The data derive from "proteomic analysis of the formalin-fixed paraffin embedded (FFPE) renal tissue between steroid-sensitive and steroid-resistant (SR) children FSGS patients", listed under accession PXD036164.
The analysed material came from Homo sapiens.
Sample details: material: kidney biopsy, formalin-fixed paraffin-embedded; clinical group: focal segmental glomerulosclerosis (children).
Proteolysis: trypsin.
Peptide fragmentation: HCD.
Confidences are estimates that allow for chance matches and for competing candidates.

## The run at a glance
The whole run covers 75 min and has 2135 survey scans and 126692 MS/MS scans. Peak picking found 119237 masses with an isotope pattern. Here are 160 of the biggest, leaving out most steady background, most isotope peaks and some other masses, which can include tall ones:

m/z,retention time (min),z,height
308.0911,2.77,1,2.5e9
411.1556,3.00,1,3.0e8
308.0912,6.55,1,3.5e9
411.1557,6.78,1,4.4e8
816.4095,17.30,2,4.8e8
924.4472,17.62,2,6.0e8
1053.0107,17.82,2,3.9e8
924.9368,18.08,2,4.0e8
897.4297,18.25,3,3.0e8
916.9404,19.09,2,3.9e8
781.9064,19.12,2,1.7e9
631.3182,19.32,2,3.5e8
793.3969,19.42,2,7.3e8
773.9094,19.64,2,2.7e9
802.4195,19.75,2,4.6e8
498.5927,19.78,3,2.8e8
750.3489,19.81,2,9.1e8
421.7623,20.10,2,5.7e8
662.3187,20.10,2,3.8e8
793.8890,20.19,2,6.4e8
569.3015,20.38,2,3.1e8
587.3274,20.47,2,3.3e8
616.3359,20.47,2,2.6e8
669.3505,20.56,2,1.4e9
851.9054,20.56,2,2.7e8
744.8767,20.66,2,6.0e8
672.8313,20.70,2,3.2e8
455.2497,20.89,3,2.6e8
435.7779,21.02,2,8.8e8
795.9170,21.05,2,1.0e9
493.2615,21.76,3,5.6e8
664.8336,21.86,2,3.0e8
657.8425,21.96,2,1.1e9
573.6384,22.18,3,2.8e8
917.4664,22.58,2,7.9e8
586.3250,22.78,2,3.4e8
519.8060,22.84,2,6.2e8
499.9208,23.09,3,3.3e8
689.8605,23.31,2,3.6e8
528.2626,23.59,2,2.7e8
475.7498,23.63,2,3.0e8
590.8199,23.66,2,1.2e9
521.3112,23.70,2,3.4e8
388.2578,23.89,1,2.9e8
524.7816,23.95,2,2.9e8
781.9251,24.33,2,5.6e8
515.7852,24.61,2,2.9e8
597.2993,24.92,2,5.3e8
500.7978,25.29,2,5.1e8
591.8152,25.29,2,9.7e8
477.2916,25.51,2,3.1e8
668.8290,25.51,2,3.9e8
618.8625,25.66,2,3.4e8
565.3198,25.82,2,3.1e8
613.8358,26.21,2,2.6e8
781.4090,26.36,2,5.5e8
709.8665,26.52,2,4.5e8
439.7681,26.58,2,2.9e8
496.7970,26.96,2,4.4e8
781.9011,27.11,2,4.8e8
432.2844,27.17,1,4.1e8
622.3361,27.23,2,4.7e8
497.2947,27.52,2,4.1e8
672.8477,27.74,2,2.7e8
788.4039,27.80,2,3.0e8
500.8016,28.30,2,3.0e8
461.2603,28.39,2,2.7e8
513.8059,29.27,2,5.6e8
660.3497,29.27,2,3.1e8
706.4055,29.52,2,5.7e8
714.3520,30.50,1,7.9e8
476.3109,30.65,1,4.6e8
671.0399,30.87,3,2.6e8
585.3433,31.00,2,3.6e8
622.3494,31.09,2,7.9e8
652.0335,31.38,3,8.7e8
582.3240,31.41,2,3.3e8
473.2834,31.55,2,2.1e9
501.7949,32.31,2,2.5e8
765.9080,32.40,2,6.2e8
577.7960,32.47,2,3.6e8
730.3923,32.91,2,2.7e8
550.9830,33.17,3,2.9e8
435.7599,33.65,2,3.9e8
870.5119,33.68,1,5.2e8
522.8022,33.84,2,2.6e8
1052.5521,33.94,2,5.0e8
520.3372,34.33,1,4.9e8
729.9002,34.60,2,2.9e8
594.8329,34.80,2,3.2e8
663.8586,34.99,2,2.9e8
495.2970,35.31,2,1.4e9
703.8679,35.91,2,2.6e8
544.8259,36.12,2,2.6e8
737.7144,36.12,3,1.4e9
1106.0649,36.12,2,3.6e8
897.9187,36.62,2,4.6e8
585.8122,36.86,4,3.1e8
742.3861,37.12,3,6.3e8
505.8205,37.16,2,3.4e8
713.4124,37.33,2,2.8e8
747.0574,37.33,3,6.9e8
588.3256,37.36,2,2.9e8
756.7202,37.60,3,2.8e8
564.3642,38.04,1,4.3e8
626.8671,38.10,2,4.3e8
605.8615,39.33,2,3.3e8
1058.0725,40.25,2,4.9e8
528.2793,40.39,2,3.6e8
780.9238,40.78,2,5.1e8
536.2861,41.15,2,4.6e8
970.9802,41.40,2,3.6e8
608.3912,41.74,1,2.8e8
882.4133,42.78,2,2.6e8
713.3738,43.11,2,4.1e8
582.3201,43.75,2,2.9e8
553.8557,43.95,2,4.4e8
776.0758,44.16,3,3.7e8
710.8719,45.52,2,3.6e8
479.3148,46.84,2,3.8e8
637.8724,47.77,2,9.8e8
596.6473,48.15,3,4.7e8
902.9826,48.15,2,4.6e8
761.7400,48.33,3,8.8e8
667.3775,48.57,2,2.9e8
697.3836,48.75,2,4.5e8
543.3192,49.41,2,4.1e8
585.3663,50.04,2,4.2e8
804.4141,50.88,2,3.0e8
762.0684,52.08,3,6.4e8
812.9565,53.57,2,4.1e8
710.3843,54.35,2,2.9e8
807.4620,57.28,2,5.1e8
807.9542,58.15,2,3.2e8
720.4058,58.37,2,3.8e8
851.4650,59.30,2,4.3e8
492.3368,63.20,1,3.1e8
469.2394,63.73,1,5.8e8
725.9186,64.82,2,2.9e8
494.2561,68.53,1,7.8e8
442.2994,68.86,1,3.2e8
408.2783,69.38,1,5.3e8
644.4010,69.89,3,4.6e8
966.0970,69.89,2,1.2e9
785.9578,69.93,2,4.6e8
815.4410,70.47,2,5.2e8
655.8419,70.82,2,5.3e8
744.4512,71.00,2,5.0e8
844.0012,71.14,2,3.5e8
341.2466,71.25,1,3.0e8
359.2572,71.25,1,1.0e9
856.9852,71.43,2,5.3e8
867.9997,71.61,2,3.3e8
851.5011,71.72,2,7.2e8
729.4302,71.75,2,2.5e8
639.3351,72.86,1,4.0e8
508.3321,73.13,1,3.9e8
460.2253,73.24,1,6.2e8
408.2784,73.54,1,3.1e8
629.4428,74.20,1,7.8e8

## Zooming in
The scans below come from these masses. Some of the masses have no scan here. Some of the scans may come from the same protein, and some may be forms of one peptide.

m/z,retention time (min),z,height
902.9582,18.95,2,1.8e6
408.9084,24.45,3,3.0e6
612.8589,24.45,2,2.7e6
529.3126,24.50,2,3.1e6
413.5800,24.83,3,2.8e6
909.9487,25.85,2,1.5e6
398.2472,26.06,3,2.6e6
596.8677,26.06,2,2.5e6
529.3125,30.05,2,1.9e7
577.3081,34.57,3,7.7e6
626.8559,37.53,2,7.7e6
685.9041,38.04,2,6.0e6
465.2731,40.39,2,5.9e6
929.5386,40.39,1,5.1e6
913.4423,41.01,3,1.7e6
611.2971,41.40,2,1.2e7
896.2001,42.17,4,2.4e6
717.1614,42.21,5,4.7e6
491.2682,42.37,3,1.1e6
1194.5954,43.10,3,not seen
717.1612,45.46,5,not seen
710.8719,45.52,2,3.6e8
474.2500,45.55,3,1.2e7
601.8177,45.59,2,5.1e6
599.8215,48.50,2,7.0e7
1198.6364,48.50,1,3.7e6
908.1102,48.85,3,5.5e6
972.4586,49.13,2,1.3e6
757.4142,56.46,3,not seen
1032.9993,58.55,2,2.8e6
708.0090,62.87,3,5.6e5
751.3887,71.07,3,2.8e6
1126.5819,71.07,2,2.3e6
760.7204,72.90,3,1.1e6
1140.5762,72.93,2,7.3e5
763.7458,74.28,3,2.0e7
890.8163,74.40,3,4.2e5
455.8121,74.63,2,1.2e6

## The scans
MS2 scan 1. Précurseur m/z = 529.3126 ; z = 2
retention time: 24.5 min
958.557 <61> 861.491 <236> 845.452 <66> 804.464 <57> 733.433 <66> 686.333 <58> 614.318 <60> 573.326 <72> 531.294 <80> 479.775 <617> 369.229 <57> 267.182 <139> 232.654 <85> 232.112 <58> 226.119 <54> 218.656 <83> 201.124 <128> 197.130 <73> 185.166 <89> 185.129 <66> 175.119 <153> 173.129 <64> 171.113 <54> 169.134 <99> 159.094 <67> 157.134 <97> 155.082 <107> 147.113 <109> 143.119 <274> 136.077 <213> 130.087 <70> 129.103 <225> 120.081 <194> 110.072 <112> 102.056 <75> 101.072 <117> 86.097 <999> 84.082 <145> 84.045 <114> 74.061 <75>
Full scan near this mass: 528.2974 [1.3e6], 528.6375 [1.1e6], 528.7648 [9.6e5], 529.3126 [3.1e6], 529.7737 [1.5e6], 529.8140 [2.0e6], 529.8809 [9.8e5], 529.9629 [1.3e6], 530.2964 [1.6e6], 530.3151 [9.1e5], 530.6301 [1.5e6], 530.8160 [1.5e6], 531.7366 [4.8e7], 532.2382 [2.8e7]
Candidates, best first:
#1 VPGATM[+57.0215]LLAK | 0.70
#2 none of these | 0.30
Assigned peaks:
74.061 → T immonium
84.082 → K-NH3 immonium
86.097 → L/I immonium
129.103 → y1-H2O+
130.087 → y1-NH3+
147.113 → y1+
155.082 → internal PG
157.134 → internal LA-CO
169.134 → a2+
185.129 → internal LA
197.130 → b2+
201.124 → y2-NH3+
226.119 → internal PGA
479.775 → y9++
733.433 → y6+
804.464 → y7+
861.491 → y8+

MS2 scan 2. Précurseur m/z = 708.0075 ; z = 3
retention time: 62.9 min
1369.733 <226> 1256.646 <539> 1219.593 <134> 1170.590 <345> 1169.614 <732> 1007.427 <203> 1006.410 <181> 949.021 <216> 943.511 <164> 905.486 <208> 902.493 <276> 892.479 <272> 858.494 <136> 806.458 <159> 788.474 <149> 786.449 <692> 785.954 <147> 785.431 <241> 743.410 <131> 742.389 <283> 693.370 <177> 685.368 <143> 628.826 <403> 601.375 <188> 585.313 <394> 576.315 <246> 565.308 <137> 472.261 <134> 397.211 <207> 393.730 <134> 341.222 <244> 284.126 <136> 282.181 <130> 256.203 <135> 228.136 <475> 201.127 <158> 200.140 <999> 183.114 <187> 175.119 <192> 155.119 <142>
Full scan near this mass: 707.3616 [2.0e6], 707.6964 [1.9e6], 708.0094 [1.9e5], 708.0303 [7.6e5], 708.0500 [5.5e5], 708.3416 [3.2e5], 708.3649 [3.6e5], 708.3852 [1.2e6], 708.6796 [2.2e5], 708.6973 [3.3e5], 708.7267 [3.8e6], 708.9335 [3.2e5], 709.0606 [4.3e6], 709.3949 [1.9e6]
Candidates, best first: no reliable match

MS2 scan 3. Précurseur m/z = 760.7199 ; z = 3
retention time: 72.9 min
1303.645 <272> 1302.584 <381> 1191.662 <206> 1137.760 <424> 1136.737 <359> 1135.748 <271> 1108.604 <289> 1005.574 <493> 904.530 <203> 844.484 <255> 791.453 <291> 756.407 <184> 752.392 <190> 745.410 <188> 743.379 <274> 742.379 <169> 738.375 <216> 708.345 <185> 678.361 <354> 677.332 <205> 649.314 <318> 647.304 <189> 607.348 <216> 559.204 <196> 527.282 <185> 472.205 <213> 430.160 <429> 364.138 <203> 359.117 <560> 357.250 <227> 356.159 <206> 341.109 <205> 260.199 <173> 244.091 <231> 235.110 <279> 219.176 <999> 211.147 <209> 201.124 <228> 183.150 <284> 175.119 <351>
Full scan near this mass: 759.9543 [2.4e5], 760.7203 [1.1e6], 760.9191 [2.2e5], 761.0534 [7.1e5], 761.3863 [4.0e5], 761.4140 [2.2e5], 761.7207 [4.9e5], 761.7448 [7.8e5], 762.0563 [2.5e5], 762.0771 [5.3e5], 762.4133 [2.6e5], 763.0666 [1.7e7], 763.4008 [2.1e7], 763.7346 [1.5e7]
Candidates, best first:
#1 [+27.9949]-SQDAEVGDGTTSVTLLAAEFLK | 0.40
#2 none of these | 0.60
Assigned peaks:
244.091 → b2+
260.199 → y2+
341.109 → b3-H2O+
359.117 → b3+
430.160 → b4+
559.204 → b5+
607.348 → y5+
791.453 → y7+

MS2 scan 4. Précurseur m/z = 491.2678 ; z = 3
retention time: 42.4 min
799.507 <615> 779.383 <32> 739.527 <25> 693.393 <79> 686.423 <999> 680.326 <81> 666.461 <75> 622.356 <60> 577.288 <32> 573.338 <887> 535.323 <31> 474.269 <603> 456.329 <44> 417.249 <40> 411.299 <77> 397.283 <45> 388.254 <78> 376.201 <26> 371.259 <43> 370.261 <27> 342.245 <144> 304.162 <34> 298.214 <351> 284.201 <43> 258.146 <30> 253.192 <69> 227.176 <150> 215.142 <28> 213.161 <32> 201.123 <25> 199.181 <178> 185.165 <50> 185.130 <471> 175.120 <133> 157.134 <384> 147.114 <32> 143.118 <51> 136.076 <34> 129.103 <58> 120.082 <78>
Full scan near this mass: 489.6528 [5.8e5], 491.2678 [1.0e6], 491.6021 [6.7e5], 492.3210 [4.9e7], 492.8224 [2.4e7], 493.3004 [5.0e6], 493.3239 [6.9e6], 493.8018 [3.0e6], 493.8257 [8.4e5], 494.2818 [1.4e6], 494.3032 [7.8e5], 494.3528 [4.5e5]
Candidates, best first:
#1 MK[+14.0157]YWGVASFLQK | 0.35
#2 none of these | 0.65
Assigned peaks:
120.082 → F immonium
129.103 → y1-H2O+
136.076 → Y immonium
147.114 → y1+
258.146 → y2-NH3+
388.254 → y3+
535.323 → y4+
622.356 → y5+
680.326 → b5+
693.393 → y6+
779.383 → b6+

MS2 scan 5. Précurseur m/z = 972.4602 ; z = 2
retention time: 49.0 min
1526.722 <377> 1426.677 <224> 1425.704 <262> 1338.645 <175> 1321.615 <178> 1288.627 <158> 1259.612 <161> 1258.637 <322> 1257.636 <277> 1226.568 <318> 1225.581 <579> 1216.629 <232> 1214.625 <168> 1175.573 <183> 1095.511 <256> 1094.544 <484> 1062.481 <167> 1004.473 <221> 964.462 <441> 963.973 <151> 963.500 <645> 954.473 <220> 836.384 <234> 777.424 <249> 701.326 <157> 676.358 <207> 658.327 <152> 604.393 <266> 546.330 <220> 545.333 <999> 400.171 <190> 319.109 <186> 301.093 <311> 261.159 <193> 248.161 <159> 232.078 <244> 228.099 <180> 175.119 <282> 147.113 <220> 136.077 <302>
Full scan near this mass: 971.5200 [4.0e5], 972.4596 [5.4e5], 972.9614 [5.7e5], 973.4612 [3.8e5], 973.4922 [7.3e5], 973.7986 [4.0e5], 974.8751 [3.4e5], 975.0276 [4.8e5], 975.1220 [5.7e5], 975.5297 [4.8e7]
Candidates, best first:
#1 AC[+57.0215]SVTSLMMGETMPSITK | 0.99
Assigned peaks:
147.113 → y1+
232.078 → b2+
248.161 → y2+
301.093 → b3-H2O+
319.109 → b3+
400.171 → b4-H2O+
545.333 → y5+
676.358 → y6+
701.326 → b7-H2O+
777.424 → y7+
963.500 → y9+
1094.544 → y10+
1225.581 → y11+
1321.615 → y12-NH3+
1338.645 → y12+
1425.704 → y13+
1526.722 → y14+

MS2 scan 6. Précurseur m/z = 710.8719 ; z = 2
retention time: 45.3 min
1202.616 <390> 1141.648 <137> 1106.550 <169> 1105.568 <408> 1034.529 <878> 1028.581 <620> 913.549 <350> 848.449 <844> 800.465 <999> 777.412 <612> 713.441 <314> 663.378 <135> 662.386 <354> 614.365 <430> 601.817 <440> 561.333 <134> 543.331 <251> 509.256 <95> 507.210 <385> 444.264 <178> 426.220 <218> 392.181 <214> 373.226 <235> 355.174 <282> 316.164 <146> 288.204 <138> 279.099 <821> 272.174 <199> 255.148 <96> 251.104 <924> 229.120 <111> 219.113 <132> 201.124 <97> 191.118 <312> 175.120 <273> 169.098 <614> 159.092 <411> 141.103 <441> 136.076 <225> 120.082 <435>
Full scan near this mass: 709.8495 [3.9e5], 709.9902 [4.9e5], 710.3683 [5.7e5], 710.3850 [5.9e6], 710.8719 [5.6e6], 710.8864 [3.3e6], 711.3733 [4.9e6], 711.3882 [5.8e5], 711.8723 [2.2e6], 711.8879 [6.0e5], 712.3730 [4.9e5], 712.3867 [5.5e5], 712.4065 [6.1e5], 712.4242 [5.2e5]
Candidates, best first:
#1 AFPAWADTSVLSR | 0.99
Assigned peaks:
120.082 → F immonium
141.103 → internal PA-CO
159.092 → W immonium
169.098 → internal PA
175.120 → y1+
191.118 → a2+
201.124 → internal LS
219.113 → b2+
316.164 → b3+
509.256 → y9-NH3++
543.331 → y5-H2O+
561.333 → y5+
601.817 → y11++
662.386 → y6+
777.412 → y7+
848.449 → y8+
1034.529 → y9+
1105.568 → y10+
1202.616 → y11+
Probable second peptide in the scan: DYIDISVAVATPR [z=2] - y2+ 272.174, b2+ 279.099, b3+ 392.181, b4+ 507.210, y6+ 614.365, y8+ 800.465, y9+ 913.549, y10+ 1028.581

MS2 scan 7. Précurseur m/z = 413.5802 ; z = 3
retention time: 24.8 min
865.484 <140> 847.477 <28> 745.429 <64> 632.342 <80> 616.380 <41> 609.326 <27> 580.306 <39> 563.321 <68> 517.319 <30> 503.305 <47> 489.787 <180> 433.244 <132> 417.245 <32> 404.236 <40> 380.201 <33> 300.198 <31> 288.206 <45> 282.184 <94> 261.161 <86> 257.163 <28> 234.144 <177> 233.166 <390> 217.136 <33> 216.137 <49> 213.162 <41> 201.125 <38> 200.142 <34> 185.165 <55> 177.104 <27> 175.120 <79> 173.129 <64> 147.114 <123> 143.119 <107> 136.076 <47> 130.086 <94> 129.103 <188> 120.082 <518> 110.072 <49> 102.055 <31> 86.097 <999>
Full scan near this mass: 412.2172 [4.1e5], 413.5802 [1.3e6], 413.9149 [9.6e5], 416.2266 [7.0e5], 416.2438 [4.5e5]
Candidates, best first:
#1 LFIGGK[+14.0157]FVESK | 0.75
#2 none of these | 0.25
Assigned peaks:
86.097 → L/I immonium
102.055 → E immonium
120.082 → F immonium
129.103 → y1-H2O+
130.086 → y1-NH3+
147.114 → y1+
200.142 → internal GK[+14.0157]
216.137 → y2-H2O+
233.166 → a2+
234.144 → y2+
257.163 → internal GGK[+14.0157]
261.161 → b2+
433.244 → y8++
489.787 → y9++
563.321 → y10++
609.326 → y5+
847.477 → y8-H2O+
865.484 → y8+

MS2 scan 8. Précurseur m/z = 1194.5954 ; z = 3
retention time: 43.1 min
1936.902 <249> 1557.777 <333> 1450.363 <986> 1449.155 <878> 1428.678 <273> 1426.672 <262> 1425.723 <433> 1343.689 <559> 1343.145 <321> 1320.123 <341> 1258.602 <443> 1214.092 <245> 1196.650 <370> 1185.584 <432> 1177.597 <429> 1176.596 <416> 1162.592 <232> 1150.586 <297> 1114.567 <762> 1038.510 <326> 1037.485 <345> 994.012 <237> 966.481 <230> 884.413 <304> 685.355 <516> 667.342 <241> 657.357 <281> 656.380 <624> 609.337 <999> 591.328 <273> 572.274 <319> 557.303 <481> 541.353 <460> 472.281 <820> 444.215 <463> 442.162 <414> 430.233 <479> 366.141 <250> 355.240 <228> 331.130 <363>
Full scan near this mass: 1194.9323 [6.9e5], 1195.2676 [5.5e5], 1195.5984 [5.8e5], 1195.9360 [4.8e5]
Candidates, best first:
#1 LLQDSGAPDGTLNIIHGQH[+57.0215]EAVNFIC[+57.0215]DHPDIK | 0.30
#2 none of these | 0.70
Assigned peaks:
355.240 → b3+
472.281 → y4+
557.303 → b5+
591.328 → y5-H2O+
609.337 → y5+
657.357 → a7+
667.342 → b7-H2O+
685.355 → b7+
884.413 → y7+
1037.485 → y17++
1150.586 → y19++
1162.592 → b22++
1258.602 → y10+
1343.145 → y23++
1428.678 → y12+
1936.902 → y16+

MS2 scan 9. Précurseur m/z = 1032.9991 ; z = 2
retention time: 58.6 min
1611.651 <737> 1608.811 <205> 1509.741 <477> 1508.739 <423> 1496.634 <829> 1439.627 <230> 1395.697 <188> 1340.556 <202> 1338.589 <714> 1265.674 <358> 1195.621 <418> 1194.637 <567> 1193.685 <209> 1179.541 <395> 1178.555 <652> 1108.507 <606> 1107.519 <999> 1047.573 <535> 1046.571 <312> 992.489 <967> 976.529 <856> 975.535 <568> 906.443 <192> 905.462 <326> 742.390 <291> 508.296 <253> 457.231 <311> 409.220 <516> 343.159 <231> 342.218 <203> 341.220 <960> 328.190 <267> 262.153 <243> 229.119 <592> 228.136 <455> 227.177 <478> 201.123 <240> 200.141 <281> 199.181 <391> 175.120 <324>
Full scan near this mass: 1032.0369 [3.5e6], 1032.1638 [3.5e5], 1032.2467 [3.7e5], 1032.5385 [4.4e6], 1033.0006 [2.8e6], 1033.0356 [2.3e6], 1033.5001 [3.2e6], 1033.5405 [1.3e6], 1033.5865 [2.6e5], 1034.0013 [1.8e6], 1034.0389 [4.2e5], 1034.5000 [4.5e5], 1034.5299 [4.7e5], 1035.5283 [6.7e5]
Candidates, best first:
#1 LLNLDGTC[+57.0215]ADSYSFVFSR | 0.99
Assigned peaks:
175.120 → y1+
199.181 → a2+
200.141 → internal LN-CO
201.123 → internal LD-CO
227.177 → b2+
228.136 → internal LN
229.119 → internal LD
262.153 → y2+
341.220 → b3+
409.220 → y3+
508.296 → y4+
742.390 → y6+
905.462 → y7+
992.489 → y8+
1107.519 → y9+
1178.555 → y10+
1338.589 → y11+
1439.627 → y12+
1496.634 → y13+

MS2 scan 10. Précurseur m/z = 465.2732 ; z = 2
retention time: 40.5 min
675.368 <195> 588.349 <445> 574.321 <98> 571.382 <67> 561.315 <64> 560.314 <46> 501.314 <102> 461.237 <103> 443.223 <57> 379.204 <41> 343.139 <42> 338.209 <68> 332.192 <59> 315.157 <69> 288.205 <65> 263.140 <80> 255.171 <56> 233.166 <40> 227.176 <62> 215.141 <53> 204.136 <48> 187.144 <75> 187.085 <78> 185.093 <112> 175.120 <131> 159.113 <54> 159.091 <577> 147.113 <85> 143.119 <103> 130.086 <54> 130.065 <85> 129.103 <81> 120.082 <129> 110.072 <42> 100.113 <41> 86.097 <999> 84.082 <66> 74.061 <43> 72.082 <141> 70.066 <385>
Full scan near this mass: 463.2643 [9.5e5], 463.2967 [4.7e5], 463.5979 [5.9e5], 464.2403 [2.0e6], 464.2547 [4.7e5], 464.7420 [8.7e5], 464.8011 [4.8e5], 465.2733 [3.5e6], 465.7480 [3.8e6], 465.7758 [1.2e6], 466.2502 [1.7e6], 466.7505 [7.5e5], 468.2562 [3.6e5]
Candidates, best first:
#1 [+27.9949]-LITLEQGK | 0.85
#2 none of these | 0.15
Assigned peaks:
74.061 → T immonium
84.082 → K-NH3 immonium
86.097 → L/I immonium
129.103 → y1-H2O+
130.086 → y1-NH3+
147.113 → y1+
204.136 → y2+
227.176 → a2+
255.171 → b2+
332.192 → y3+
338.209 → b3-H2O+
443.223 → y4-H2O+
461.237 → y4+
574.321 → y5+
675.368 → y6+

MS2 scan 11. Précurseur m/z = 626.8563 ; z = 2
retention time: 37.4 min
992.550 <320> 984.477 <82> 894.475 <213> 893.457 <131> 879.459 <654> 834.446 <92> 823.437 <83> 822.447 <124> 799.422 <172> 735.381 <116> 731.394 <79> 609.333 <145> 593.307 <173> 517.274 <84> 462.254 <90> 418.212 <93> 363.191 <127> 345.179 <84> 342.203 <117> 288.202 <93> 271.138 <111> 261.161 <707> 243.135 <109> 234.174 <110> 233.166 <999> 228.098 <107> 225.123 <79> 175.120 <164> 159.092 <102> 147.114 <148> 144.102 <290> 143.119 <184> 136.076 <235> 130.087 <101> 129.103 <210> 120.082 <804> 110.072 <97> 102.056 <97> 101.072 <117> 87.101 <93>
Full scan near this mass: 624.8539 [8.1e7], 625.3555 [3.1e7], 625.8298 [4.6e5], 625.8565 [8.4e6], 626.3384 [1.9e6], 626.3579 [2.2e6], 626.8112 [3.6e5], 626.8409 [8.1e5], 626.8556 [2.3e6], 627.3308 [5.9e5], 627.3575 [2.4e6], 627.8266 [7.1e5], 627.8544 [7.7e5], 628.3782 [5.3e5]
Candidates, best first:
#1 LFIGGK[+27.9949]FVESK | 0.90
Assigned peaks:
102.056 → E immonium
120.082 → F immonium
129.103 → y1-H2O+
130.087 → y1-NH3+
147.114 → y1+
233.166 → a2+
261.161 → b2+
345.179 → y3-H2O+
363.191 → y3+
418.212 → internal GGK[+27.9949]F
462.254 → y4+
609.333 → y5+
822.447 → y7+
879.459 → y8+
992.550 → y9+

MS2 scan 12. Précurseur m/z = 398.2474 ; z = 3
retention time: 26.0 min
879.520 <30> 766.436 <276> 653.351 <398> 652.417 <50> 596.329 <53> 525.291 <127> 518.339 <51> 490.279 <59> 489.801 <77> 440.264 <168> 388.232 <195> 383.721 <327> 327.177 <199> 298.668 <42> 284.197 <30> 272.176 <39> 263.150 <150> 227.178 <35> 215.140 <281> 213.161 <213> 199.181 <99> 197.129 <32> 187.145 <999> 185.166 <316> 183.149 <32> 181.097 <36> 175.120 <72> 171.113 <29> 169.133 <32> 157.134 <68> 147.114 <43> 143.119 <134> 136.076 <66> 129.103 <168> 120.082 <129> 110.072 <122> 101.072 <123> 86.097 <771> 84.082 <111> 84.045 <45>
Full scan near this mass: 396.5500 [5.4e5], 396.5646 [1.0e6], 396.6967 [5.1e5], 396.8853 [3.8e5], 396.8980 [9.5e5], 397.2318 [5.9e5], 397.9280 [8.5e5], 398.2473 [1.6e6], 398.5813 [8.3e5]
Candidates, best first:
#1 TLVLLGAHGVGR | 0.99
Assigned peaks:
86.097 → L/I immonium
110.072 → H immonium
143.119 → internal LG-CO
171.113 → internal LG
175.120 → y1+
185.166 → internal LV-CO
187.145 → a2+
197.129 → b2-H2O+
199.181 → internal LL-CO
213.161 → internal LV
215.140 → b2+
227.178 → internal LL
263.150 → y5++
284.197 → internal LLG
298.668 → y6++
327.177 → y7++
383.721 → y8++
388.232 → y4+
440.264 → y9++
489.801 → y10++
525.291 → y5+
596.329 → y6+
653.351 → y7+
766.436 → y8+
879.520 → y9+

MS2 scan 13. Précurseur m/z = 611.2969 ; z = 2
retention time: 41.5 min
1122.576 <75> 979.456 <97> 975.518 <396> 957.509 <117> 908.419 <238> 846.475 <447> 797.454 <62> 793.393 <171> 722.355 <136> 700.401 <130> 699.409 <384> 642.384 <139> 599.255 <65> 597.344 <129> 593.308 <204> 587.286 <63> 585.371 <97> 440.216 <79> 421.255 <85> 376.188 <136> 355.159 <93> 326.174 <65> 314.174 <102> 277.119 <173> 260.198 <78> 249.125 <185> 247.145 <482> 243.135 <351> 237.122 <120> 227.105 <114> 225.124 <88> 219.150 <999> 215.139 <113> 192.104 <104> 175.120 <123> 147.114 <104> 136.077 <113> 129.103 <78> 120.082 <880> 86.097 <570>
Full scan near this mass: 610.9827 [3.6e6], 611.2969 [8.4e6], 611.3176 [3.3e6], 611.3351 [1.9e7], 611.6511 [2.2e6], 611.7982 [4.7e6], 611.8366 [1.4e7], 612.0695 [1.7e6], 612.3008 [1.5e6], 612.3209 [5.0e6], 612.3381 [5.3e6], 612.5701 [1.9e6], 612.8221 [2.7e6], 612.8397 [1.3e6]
Candidates, best first:
#1 [+27.9949]-TLADAEGDVFR | 0.80
#2 none of these | 0.20
Assigned peaks:
86.097 → L/I immonium
120.082 → F immonium
175.120 → y1+
215.139 → a2+
225.124 → b2-H2O+
243.135 → b2+
314.174 → b3+
421.255 → y3+
593.308 → y5+
722.355 → y6+
793.393 → y7+
908.419 → y8+
979.456 → y9+

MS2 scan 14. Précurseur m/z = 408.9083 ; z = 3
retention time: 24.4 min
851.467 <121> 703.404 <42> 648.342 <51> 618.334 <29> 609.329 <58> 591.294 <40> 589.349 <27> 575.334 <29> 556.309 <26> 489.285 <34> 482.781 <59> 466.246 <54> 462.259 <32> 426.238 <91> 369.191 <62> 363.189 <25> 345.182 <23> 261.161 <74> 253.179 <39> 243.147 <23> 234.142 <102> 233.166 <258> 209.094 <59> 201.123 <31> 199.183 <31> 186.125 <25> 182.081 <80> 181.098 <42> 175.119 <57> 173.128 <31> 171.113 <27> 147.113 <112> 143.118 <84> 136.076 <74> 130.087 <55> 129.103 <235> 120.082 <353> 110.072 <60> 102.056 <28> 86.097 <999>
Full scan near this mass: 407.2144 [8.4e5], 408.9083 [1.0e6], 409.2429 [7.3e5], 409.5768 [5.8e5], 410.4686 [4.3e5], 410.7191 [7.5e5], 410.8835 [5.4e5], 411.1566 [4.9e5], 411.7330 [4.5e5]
Relative to scan 11, this peptide measures about 27.99 Da lighter. Shared peaks include that scan's b2+, y1+, y3+, y4+ and y5+. Shifted by that mass: that scan's y8+ to 851.467.
Candidates, best first:
#1 LFIGGKFVESK | 0.99
Assigned peaks:
86.097 → L/I immonium
102.056 → E immonium
120.082 → F immonium
129.103 → y1-H2O+
130.087 → y1-NH3+
143.118 → internal IG-CO
147.113 → y1+
171.113 → internal IG
186.125 → internal GK
233.166 → a2+
234.142 → y2+
243.147 → b2-H2O+
261.161 → b2+
345.182 → y3-H2O+
363.189 → y3+
426.238 → y8++
462.259 → y4+
482.781 → y9++
556.309 → y10++
609.329 → y5+
851.467 → y8+

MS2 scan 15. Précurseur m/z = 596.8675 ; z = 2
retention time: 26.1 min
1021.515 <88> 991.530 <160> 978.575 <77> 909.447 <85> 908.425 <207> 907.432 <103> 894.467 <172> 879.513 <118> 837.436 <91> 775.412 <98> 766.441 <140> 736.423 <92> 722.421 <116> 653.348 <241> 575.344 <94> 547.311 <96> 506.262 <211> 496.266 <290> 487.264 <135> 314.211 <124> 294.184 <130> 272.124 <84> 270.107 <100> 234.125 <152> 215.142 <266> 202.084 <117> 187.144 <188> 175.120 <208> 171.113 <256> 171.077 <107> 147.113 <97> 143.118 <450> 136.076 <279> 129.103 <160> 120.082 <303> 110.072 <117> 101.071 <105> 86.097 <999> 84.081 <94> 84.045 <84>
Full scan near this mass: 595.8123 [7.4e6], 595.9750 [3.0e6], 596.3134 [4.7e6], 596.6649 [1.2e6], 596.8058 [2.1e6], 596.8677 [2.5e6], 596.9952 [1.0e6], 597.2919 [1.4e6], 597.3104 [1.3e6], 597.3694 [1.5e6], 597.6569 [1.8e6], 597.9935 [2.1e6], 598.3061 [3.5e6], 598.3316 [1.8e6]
The same neutral mass as scan 12, at another charge and at about the same time. Shared peaks include scan 12's b2+, y1+, y7+, y8+ and y9+.
Candidates, best first:
#1 TLVLLGAHGVGR | 0.90
Assigned peaks:
86.097 → L/I immonium
110.072 → H immonium
175.120 → y1+
187.144 → a2+
215.142 → b2+
314.211 → b3+
653.348 → y7+
766.441 → y8+
879.513 → y9+
978.575 → y10+

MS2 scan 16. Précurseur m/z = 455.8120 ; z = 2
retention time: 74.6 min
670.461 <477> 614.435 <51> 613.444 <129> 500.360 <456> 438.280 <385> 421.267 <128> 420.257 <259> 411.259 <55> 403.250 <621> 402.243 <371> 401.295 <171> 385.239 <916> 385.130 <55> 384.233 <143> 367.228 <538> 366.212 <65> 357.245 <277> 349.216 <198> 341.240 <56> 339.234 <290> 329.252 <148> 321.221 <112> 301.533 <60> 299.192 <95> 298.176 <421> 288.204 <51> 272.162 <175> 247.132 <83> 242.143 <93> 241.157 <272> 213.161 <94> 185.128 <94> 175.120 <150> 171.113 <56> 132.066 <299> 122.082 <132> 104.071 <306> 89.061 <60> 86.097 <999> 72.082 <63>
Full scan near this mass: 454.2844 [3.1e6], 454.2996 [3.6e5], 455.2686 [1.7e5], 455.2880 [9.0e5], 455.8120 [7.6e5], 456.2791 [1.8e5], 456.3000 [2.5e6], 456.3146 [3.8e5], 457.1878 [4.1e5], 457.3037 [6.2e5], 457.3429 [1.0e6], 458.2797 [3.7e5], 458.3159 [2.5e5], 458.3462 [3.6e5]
Candidates, best first:
#1 [+27.9949]-VLGLVLLR | 0.85
#2 none of these | 0.15
Assigned peaks:
72.082 → V immonium
86.097 → L/I immonium
175.120 → y1+
213.161 → a2+
241.157 → b2+
288.204 → y2+
298.176 → b3+
401.295 → y3+
411.259 → b4+
500.360 → y4+
613.444 → y5+
670.461 → y6+

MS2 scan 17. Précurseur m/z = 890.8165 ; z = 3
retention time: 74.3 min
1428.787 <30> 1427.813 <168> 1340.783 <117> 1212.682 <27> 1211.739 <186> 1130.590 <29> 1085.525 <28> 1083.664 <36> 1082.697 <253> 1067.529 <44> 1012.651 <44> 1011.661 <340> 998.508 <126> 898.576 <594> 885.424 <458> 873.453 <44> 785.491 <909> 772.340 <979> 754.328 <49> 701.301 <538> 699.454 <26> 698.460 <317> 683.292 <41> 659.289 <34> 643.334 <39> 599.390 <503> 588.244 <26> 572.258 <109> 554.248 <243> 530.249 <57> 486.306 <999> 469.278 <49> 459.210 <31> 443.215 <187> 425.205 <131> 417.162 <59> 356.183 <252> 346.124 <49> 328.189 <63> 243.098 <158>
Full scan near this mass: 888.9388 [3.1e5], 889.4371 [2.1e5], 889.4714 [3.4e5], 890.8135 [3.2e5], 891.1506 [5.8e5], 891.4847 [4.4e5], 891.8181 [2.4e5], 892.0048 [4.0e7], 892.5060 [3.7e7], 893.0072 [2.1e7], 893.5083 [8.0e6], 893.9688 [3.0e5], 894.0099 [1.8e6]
Candidates, best first: unknown

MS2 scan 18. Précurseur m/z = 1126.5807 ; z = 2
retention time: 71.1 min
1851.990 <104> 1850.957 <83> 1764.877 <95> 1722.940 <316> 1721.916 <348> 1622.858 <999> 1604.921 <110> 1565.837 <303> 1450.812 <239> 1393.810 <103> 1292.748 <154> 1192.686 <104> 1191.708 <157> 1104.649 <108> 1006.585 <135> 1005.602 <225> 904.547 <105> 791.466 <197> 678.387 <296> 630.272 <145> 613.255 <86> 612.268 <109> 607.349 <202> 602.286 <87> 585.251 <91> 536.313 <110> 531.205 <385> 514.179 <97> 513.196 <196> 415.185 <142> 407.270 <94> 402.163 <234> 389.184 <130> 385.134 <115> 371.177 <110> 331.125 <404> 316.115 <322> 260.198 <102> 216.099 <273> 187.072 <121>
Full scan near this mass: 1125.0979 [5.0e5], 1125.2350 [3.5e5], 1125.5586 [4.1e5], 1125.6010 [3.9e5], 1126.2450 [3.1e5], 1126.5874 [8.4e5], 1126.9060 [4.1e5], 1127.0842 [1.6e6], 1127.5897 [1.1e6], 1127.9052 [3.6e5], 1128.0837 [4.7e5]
Candidates, best first:
#1 SQDAEVGDGTTSVTLLAAEFLK | 0.99
Assigned peaks:
187.072 → internal DA
216.099 → b2+
260.198 → y2+
316.115 → internal DAE
331.125 → b3+
385.134 → b4-NH3+
402.163 → b4+
407.270 → y3+
415.185 → internal DAEV
513.196 → b5-H2O+
514.179 → b5-NH3+
531.205 → b5+
536.313 → y4+
607.349 → y5+
612.268 → b6-H2O+
613.255 → b6-NH3+
630.272 → b6+
678.387 → y6+
791.466 → y7+
904.547 → y8+
1005.602 → y9+
1104.649 → y10+
1191.708 → y11+
1292.748 → y12+
1393.810 → y13+
1450.812 → y14+
1565.837 → y15+
1622.858 → y16+
1721.916 → y17+
1850.957 → y18+

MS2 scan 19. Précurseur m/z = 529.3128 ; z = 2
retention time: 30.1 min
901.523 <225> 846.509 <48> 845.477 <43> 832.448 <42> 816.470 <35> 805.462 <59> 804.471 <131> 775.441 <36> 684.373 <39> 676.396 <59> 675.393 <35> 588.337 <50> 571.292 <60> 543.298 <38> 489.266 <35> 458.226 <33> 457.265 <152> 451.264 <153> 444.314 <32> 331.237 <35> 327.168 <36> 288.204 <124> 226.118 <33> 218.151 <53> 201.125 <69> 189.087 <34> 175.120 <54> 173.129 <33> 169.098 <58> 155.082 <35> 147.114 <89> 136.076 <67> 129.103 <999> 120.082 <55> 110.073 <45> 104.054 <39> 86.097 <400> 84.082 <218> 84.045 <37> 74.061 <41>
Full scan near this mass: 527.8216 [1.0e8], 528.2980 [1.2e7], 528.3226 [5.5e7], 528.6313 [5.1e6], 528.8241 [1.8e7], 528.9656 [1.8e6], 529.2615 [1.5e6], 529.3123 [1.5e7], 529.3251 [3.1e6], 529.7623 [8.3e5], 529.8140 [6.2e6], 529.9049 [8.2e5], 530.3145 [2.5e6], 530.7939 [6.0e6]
Candidates, best first:
#1 [+57.0215]-VPGATMLLAK | 0.90
Assigned peaks:
74.061 → T immonium
84.082 → K-NH3 immonium
86.097 → L/I immonium
104.054 → M immonium
129.103 → a1+
147.114 → y1+
155.082 → internal PG
201.125 → y2-NH3+
218.151 → y2+
226.118 → internal PGA
327.168 → internal PGAT
331.237 → y3+
444.314 → y4+
451.264 → y9++
571.292 → internal PGATML
804.471 → y8+
901.523 → y9+

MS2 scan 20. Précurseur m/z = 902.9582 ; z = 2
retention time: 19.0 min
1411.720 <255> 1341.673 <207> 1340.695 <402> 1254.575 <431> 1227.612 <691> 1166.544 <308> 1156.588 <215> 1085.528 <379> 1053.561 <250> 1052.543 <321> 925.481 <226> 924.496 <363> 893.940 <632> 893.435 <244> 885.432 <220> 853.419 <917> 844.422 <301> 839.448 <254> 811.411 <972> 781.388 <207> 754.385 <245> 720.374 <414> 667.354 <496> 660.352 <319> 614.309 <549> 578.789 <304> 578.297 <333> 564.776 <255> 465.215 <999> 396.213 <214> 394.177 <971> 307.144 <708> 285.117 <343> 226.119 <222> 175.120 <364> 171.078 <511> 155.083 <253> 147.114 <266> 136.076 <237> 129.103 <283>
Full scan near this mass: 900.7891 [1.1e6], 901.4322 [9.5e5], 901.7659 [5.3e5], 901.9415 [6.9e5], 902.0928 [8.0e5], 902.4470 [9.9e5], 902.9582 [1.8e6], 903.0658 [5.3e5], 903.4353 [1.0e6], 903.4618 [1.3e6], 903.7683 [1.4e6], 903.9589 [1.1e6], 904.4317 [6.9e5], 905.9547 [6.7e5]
Candidates, best first:
#1 VPQATK[+14.0157]AEMDAAIASC[+57.0215]K | 0.50
#2 VPQATKAE[+14.0157]MDAAIASC[+57.0215]K | 0.20
#3 VPQATKAEMD[+14.0157]AAIASC[+57.0215]K | 0.15
#4 none of these | 0.15
Same sequence; the site is what is uncertain.
Assigned peaks for the leading candidate:
129.103 → y1-H2O+
147.114 → y1+
226.119 → internal PQ
307.144 → y2+
394.177 → y3+
465.215 → y4+
578.297 → y5+
578.789 → b11++
614.309 → b12++
720.374 → y7+
844.422 → y16-H2O++
853.419 → y16++
893.940 → parent-H2O++
1085.528 → b10+
1227.612 → b12+
1340.695 → b13+
1411.720 → b14+

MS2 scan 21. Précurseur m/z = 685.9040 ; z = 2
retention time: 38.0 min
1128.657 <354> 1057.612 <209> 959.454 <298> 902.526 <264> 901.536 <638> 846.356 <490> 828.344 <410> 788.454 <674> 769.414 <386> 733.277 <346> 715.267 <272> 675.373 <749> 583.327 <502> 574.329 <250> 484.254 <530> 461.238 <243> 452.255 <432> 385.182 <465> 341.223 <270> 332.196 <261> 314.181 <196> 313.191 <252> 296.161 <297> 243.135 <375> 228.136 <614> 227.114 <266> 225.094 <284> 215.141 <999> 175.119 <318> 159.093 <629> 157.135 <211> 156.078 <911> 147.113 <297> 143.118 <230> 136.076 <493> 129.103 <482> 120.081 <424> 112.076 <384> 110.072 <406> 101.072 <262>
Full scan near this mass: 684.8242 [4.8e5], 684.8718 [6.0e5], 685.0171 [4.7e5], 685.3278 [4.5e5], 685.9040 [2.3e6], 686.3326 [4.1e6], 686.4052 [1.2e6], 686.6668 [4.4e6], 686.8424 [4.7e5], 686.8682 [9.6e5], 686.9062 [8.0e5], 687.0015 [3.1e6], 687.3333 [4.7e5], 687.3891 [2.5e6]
Against scan 10, the neutral mass is about 441.26 Da heavier. The peaks in common include scan 10's y1+, y3+, y4+, y5+ and y6+.
Candidates, best first:
#1 EIAK[+27.9949]LITLEQGK | 0.90
Assigned peaks:
101.072 → Q immonium
129.103 → y1-H2O+
147.113 → y1+
215.141 → a2+
243.135 → b2+
296.161 → b3-H2O+
332.196 → y3+
341.223 → internal IAK[+27.9949]
452.255 → b4-H2O+
461.238 → y4+
574.329 → y5+
675.373 → y6+
788.454 → y7+
901.536 → y8+
1057.612 → y9+
1128.657 → y10+

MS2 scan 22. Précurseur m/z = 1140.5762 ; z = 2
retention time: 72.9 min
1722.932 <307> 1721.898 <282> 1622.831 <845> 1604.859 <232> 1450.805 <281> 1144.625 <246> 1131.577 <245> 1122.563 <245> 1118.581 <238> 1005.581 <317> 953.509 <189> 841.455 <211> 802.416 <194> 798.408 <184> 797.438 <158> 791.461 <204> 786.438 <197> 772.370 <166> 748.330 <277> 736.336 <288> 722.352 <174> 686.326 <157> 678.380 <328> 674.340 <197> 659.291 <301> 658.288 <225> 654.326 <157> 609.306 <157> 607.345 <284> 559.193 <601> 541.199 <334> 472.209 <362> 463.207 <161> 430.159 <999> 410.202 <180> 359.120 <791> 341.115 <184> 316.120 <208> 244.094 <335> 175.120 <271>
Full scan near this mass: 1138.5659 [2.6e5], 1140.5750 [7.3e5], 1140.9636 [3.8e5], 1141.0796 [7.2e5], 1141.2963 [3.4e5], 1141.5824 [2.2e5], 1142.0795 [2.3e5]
Candidates, best first:
#1 [+27.9949]-SQDAEVGDGTTSVTLLAAEFLK | 0.40
#2 none of these | 0.60
Assigned peaks:
244.094 → b2+
341.115 → b3-H2O+
359.120 → b3+
430.159 → b4+
541.199 → b5-H2O+
559.193 → b5+
607.345 → y5+
678.380 → y6+
791.461 → y7+
1005.581 → y9+
1131.577 → parent-H2O++
1450.805 → y14+
1604.859 → y16-H2O+
1622.831 → y16+
1721.898 → y17+

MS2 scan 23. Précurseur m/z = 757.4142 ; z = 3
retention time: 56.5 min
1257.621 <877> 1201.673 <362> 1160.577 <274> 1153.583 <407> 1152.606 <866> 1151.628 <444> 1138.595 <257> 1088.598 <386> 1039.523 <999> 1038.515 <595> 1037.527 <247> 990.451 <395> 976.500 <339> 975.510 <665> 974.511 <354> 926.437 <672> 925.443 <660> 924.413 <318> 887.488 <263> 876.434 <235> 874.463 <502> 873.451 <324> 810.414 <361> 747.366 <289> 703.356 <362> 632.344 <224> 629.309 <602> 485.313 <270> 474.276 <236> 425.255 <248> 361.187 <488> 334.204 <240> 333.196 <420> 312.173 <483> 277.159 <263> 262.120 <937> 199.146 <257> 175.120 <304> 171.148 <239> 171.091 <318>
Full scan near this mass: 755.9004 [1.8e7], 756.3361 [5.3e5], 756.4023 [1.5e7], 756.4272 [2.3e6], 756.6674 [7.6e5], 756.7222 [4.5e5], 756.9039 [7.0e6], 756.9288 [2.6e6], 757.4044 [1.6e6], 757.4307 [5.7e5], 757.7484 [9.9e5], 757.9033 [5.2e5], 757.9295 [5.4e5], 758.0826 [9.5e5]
Candidates, best first:
#1 VVFIAAPTITPGLNEDESLQR | 0.90
Assigned peaks:
171.148 → a2+
175.120 → y1+
199.146 → b2+
629.309 → y11++
632.344 → y5+
747.366 → y6+
990.451 → y8+
1160.577 → y10+
1257.621 → y11+

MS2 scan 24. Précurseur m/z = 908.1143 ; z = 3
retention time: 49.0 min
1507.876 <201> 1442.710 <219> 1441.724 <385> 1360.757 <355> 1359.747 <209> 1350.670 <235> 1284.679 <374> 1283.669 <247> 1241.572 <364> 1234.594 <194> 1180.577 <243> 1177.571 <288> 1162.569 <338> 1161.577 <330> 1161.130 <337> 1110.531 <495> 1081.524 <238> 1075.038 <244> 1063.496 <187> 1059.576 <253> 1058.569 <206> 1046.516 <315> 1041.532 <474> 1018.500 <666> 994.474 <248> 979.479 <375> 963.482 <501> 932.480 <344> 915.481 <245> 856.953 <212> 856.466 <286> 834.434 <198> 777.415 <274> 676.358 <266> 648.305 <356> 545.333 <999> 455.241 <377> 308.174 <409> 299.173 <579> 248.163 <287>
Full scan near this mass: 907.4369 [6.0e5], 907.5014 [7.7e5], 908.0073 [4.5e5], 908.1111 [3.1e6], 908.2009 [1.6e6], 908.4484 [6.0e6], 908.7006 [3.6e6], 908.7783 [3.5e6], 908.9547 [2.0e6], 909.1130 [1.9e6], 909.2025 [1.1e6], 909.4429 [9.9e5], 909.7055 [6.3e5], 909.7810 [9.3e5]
Against scan 5, this peptide measures about 778.42 Da heavier. Recurring here: scan 5's y2+, y5+, y6+, y7+ and y9+.
Candidates, best first:
#1 GLQVVEHAC[+57.0215]SVTSLMM[+15.9949]GETMPSITK | 0.85
#2 GLQVVEHAC[+57.0215]SVTSLMMGETM[+15.9949]PSITK | 0.10
Same sequence; the site is what is uncertain.
Assigned peaks for the leading candidate:
248.163 → y2+
299.173 → b3+
545.333 → y5+
676.358 → y6+
777.415 → y7+
834.434 → b8+
963.482 → y9+
994.474 → b9+
1046.516 → y10-CH4SO+
1063.496 → b10-H2O+
1081.524 → b10+
1110.531 → y10+
1162.569 → b11-H2O+
1177.571 → y11-CH4SO+
1180.577 → b11+
1241.572 → y11+
1350.670 → b13-H2O+

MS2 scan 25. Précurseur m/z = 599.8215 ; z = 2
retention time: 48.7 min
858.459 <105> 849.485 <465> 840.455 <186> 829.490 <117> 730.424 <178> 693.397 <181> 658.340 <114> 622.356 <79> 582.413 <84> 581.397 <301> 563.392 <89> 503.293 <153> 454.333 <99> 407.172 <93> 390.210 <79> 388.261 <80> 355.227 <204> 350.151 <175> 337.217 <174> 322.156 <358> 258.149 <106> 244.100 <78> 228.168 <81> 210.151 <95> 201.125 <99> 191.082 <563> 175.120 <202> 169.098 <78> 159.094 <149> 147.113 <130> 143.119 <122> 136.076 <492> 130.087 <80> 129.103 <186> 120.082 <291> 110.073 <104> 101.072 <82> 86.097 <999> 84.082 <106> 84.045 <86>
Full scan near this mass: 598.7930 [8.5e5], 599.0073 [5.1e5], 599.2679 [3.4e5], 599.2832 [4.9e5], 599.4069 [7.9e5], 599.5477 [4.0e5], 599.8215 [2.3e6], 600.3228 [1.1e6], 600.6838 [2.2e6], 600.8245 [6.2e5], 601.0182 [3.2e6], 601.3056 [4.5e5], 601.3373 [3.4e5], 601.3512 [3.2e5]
Candidates, best first:
#1 YWGVASFLQK | 0.99
Assigned peaks:
84.045 → Q-NH3 immonium
84.082 → K-NH3 immonium
86.097 → L/I immonium
101.072 → Q immonium
120.082 → F immonium
129.103 → y1-H2O+
130.087 → y1-NH3+
136.076 → Y immonium
147.113 → y1+
159.094 → W immonium
258.149 → y2-NH3+
322.156 → a2+
350.151 → b2+
388.261 → y3+
407.172 → b3+
622.356 → y5+
693.397 → y6+
849.485 → y8+

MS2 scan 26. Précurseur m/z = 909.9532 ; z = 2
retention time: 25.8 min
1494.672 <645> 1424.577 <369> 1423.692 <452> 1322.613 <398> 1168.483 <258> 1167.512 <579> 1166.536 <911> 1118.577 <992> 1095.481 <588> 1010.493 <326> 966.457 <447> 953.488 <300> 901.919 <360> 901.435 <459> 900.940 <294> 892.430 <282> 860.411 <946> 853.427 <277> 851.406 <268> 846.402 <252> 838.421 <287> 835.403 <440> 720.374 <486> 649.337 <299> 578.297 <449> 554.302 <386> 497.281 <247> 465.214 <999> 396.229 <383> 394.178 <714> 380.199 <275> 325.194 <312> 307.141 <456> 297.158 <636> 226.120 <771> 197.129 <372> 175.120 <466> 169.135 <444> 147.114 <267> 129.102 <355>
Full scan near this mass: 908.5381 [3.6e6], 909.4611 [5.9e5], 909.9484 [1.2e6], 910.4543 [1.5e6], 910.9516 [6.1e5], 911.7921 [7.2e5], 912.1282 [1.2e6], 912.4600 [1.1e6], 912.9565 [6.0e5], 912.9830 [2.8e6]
Candidates, best first:
#1 VPQATK[+27.9949]AEMDAAIASC[+57.0215]K | 0.90
Assigned peaks:
129.102 → y1-H2O+
147.114 → y1+
169.135 → a2+
197.129 → b2+
226.120 → internal PQ
297.158 → internal PQA
307.141 → y2+
394.178 → y3+
396.229 → b4+
465.214 → y4+
497.281 → b5+
578.297 → y5+
649.337 → y6+
720.374 → y7+
835.403 → y8+
851.406 → y16-H2O++
853.427 → b8+
860.411 → y16++
900.940 → parent-H2O++
901.435 → parent-NH3++
966.457 → y9+
1095.481 → y10+
1166.536 → y11+
1322.613 → y12+
1494.672 → y14+

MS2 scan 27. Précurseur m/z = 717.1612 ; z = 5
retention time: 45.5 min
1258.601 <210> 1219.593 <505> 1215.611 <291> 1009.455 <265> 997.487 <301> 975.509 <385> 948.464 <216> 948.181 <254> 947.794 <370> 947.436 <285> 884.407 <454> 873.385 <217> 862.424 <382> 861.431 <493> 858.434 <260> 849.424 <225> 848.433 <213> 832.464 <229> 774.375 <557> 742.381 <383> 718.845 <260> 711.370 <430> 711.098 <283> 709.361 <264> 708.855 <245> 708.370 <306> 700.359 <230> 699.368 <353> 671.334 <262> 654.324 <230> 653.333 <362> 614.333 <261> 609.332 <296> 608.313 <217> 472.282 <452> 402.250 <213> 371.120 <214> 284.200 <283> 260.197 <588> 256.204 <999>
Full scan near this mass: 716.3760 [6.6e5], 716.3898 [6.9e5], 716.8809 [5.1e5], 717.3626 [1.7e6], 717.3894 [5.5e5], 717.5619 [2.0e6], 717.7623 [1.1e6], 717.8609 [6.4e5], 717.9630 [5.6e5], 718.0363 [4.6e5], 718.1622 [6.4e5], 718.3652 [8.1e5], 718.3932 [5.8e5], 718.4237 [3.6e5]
Candidates, best first:
#1 [+57.0215]-LLQDSGAPDGTLNIIHGQHEAVNFIC[+57.0215]DHPDIK | 0.40
#2 none of these | 0.60
Assigned peaks:
256.204 → a2+
260.197 → y2+
284.200 → b2+
472.282 → y4+
609.332 → y5+
653.333 → b6-H2O+
654.324 → b6-NH3+
671.334 → b6+
742.381 → b7+
862.424 → b24+++
884.407 → y7+
997.487 → y8+
1219.593 → b23++
1258.601 → y10+

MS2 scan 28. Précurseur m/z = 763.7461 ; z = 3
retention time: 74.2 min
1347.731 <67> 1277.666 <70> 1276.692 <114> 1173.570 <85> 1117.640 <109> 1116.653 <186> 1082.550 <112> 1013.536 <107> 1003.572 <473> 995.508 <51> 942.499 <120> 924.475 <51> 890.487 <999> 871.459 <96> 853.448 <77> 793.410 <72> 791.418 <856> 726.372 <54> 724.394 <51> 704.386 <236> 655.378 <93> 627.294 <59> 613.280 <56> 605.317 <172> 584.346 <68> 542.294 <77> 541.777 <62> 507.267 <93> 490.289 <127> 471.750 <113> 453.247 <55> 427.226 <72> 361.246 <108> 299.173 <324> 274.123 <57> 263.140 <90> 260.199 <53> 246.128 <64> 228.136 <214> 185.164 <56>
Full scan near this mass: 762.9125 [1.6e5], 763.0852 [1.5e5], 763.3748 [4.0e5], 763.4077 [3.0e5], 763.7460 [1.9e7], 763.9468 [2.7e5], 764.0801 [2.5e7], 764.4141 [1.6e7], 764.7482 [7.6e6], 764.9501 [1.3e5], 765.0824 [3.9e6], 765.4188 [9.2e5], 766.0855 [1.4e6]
Candidates, best first:
#1 INALTAASEAAC[+57.0215]LIVSVDETIK | 0.99
Assigned peaks:
228.136 → b2+
246.128 → internal C[+57.0215]L-CO
260.199 → y2+
274.123 → internal C[+57.0215]L
299.173 → b3+
361.246 → y3+
490.289 → y4+
584.346 → b6+
605.317 → y5+
655.378 → b7+
704.386 → y6+
724.394 → b8-H2O+
791.418 → y7+
853.448 → y16++
871.459 → b9+
890.487 → y8+
924.475 → b10-H2O+
942.499 → b10+
995.508 → b11-H2O+
1003.572 → y9+
1013.536 → b11+
1116.653 → y10+
1173.570 → b12+
1276.692 → y11+
1347.731 → y12+

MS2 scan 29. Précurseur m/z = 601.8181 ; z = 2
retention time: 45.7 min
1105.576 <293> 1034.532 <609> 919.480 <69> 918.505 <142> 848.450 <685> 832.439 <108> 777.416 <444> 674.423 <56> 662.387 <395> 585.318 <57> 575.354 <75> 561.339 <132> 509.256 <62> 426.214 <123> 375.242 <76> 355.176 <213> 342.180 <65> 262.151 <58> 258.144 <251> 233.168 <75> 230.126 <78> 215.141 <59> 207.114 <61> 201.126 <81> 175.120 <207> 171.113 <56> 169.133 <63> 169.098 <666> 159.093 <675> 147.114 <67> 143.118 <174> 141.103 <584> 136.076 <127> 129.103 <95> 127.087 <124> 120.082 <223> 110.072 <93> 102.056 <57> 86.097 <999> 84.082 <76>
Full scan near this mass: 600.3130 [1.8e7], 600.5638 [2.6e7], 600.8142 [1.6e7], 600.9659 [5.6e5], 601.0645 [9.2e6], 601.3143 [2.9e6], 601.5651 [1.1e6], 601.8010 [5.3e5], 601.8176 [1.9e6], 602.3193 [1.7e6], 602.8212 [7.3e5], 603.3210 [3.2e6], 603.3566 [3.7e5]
Against scan 6, this peptide measures about 218.11 Da lighter. Recurring here: that scan's y1+, y5+, y6+, y7+, y8+, y9+ and y10+.
Candidates, best first:
#1 PAWADTSVLSR | 0.99
Assigned peaks:
86.097 → L/I immonium
141.103 → a2+
159.093 → W immonium
169.098 → b2+
175.120 → y1+
201.126 → internal LS
262.151 → y2+
355.176 → b3+
375.242 → y3+
426.214 → b4+
509.256 → y9-NH3++
561.339 → y5+
662.387 → y6+
777.416 → y7+
848.450 → y8+
1034.532 → y9+
1105.576 → y10+

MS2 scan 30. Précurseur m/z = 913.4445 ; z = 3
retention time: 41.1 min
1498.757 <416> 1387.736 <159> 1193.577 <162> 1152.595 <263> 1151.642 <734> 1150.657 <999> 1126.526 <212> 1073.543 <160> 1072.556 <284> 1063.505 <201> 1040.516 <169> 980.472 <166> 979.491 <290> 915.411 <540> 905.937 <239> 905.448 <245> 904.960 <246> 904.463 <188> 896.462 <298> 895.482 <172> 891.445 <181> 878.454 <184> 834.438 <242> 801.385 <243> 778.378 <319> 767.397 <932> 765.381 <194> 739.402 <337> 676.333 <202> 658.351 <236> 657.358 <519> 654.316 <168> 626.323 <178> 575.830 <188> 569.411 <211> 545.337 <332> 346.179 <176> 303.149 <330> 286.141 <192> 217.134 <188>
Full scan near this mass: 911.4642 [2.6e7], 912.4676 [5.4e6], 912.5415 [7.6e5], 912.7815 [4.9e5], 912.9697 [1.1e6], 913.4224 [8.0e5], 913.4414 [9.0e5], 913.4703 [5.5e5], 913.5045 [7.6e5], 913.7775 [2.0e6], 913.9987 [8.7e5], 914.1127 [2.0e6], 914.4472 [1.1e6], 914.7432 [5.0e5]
Against scan 24, this peptide measures about 15.99 Da heavier. Recurring here: that scan's b8+ and y5+. Shifted by that mass: scan 24's y9+ to 979.491, y10+ to 1126.526.
Candidates, best first:
#1 GLQVVEHAC[+57.0215]SVTSLMM[+15.9949]GETM[+15.9949]PSITK | 0.55
#2 GLQVVEHAC[+57.0215]SVTSLM[+15.9949]MGETM[+15.9949]PSITK | 0.05
#3 none of these | 0.40
Same sequence; the site is what is uncertain.
Assigned peaks for the leading candidate:
545.337 → y5+
834.438 → b8+
979.491 → y9+
1063.505 → b10-H2O+
1126.526 → y10+

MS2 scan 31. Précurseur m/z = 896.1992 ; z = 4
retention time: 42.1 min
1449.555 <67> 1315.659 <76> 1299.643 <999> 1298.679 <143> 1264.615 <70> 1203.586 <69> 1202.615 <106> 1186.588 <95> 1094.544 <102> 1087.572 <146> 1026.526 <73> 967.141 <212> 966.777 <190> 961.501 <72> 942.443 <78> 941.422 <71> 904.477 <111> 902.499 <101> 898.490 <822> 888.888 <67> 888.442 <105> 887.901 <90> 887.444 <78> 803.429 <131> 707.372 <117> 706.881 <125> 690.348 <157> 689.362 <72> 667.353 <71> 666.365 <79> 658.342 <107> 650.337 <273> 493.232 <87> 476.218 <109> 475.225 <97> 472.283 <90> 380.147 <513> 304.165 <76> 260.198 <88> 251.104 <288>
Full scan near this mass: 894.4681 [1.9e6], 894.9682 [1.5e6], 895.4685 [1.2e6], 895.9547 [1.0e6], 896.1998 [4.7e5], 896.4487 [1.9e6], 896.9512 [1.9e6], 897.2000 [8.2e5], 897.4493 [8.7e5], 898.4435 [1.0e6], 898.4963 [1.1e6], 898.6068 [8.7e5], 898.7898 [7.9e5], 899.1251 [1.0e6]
Candidates, best first:
#1 LLQDSGAPDGTLNIIHGQHEAVNFIC[+57.0215]DH[+57.0215]PDIK | 0.40
#2 none of these | 0.60
Assigned peaks:
260.198 → y2+
472.283 → y4+
666.365 → y5+
667.353 → b7-H2O+
941.422 → y7+
1264.615 → b24++

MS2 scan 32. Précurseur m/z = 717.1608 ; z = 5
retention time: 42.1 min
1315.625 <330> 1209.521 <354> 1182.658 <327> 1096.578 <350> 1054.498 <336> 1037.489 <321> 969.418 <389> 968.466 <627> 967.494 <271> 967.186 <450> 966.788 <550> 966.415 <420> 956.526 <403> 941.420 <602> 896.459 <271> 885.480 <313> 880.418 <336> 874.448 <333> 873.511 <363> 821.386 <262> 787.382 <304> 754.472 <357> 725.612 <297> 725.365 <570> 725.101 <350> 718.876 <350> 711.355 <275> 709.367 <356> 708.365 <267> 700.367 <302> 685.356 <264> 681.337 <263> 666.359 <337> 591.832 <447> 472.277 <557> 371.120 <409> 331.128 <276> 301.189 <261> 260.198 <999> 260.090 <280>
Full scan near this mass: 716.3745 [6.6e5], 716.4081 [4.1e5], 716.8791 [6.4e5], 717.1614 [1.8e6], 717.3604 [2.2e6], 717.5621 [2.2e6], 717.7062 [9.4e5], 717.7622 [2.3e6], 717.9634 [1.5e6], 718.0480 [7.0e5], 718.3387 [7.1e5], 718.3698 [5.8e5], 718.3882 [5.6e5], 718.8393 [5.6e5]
Candidates, best first:
#1 LLQDSGAPDGTLNIIHGQHEAVNFIC[+57.0215]DH[+57.0215]PDIK | 0.40
#2 none of these | 0.60
Assigned peaks:
260.090 → internal DSG
260.198 → y2+
331.128 → internal QDS
472.277 → y4+
666.359 → y5+
685.356 → b7+
880.418 → b9-NH3+
941.420 → y7+
1037.489 → y17++
1054.498 → y8+
1315.625 → y10+

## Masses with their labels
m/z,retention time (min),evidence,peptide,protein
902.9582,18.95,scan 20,VPQATK[+14.0157]AEMDAAIASC[+57.0215]K (site uncertain),ALDH6A1
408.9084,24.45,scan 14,LFIGGKFVESK,ALDH6A1
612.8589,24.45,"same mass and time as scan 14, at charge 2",LFIGGKFVESK,ALDH6A1
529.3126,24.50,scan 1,VPGATM[+57.0215]LLAK (uncertain),"ALDH6A1, if the peptide is right"
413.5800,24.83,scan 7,LFIGGK[+14.0157]FVESK (uncertain),"ALDH6A1, if the peptide is right"
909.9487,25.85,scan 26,VPQATK[+27.9949]AEMDAAIASC[+57.0215]K,ALDH6A1
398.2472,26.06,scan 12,TLVLLGAHGVGR,CASK
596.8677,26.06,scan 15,TLVLLGAHGVGR,CASK
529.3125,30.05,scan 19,[+57.0215]-VPGATMLLAK,ALDH6A1
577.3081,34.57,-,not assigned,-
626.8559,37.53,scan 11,LFIGGK[+27.9949]FVESK,ALDH6A1
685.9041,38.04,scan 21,EIAK[+27.9949]LITLEQGK,ALDH6A1
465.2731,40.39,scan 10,[+27.9949]-LITLEQGK,ALDH6A1
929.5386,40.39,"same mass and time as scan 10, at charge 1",[+27.9949]-LITLEQGK,ALDH6A1
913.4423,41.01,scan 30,GLQVVEHAC[+57.0215]SVTSLMM[+15.9949]GETM[+15.9949]PSITK (uncertain),"ALDH6A1, if the peptide is right"
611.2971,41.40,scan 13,[+27.9949]-TLADAEGDVFR (uncertain),"ALDH6A1, if the peptide is right"
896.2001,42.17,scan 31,LLQDSGAPDGTLNIIHGQHEAVNFIC[+57.0215]DH[+57.0215]PDIK (only a guess),"ALDH6A1, if the peptide is right"
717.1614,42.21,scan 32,LLQDSGAPDGTLNIIHGQHEAVNFIC[+57.0215]DH[+57.0215]PDIK (only a guess),"ALDH6A1, if the peptide is right"
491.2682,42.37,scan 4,MK[+14.0157]YWGVASFLQK (only a guess),"RBP4, if the peptide is right"
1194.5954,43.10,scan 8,LLQDSGAPDGTLNIIHGQH[+57.0215]EAVNFIC[+57.0215]DHPDIK (only a guess),"ALDH6A1, if the peptide is right"
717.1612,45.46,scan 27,[+57.0215]-LLQDSGAPDGTLNIIHGQHEAVNFIC[+57.0215]DHPDIK (only a guess),"ALDH6A1, if the peptide is right"
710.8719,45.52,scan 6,AFPAWADTSVLSR,ALDH6A1
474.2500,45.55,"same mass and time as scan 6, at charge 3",AFPAWADTSVLSR,ALDH6A1
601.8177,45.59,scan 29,PAWADTSVLSR,ALDH6A1
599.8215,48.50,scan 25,YWGVASFLQK,RBP4
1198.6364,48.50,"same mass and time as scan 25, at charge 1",YWGVASFLQK,RBP4
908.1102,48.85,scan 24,GLQVVEHAC[+57.0215]SVTSLMM[+15.9949]GETMPSITK (site uncertain),ALDH6A1
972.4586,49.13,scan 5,AC[+57.0215]SVTSLMMGETMPSITK,ALDH6A1
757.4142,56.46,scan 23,VVFIAAPTITPGLNEDESLQR,CASK
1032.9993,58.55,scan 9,LLNLDGTC[+57.0215]ADSYSFVFSR,RBP4
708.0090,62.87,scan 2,not assigned,-
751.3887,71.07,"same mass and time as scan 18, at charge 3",SQDAEVGDGTTSVTLLAAEFLK,CCT7
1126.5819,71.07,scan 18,SQDAEVGDGTTSVTLLAAEFLK,CCT7
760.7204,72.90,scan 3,[+27.9949]-SQDAEVGDGTTSVTLLAAEFLK (only a guess),"CCT7, if the peptide is right"
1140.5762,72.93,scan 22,[+27.9949]-SQDAEVGDGTTSVTLLAAEFLK (only a guess),"CCT7, if the peptide is right"
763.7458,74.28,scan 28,INALTAASEAAC[+57.0215]LIVSVDETIK,CCT7
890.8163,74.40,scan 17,not assigned,-
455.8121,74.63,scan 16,[+27.9949]-VLGLVLLR,SNRPB (or a close relative)

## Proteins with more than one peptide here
- Scans 5, 6, 10, 11, 14, 19, 20, 21, 24, 26 and 29: 9 peptides of Methylmalonate-semialdehyde/malonate-semialdehyde dehydrogenase [acylating], mitochondrial (ALDH6A1, Q02252). These scans cover residues 42-52, 71-87, 89-101, 118-129, 141-165 and 214-223 of its 535 residues. Scans 1, 7, 8, 13, 27, 30, 31 and 32 may belong here too.
- Scans 9 and 25: 2 peptides of Retinol-binding protein 4 (RBP4, P02753). These scans cover residues 108-117 and 140-157 of its 201 residues. Scan 4 may belong here too.
- Scans 12, 15 and 23: 2 peptides of Peripheral plasma membrane protein CASK (CASK, O14936). These scans cover residues 741-752 and 854-874 of its 926 residues.
- Scans 18 and 28: 2 peptides of T-complex protein 1 subunit eta (CCT7, Q99832). These scans cover residues 85-106 and 500-521 of its 543 residues. Scans 3 and 22 may belong here too.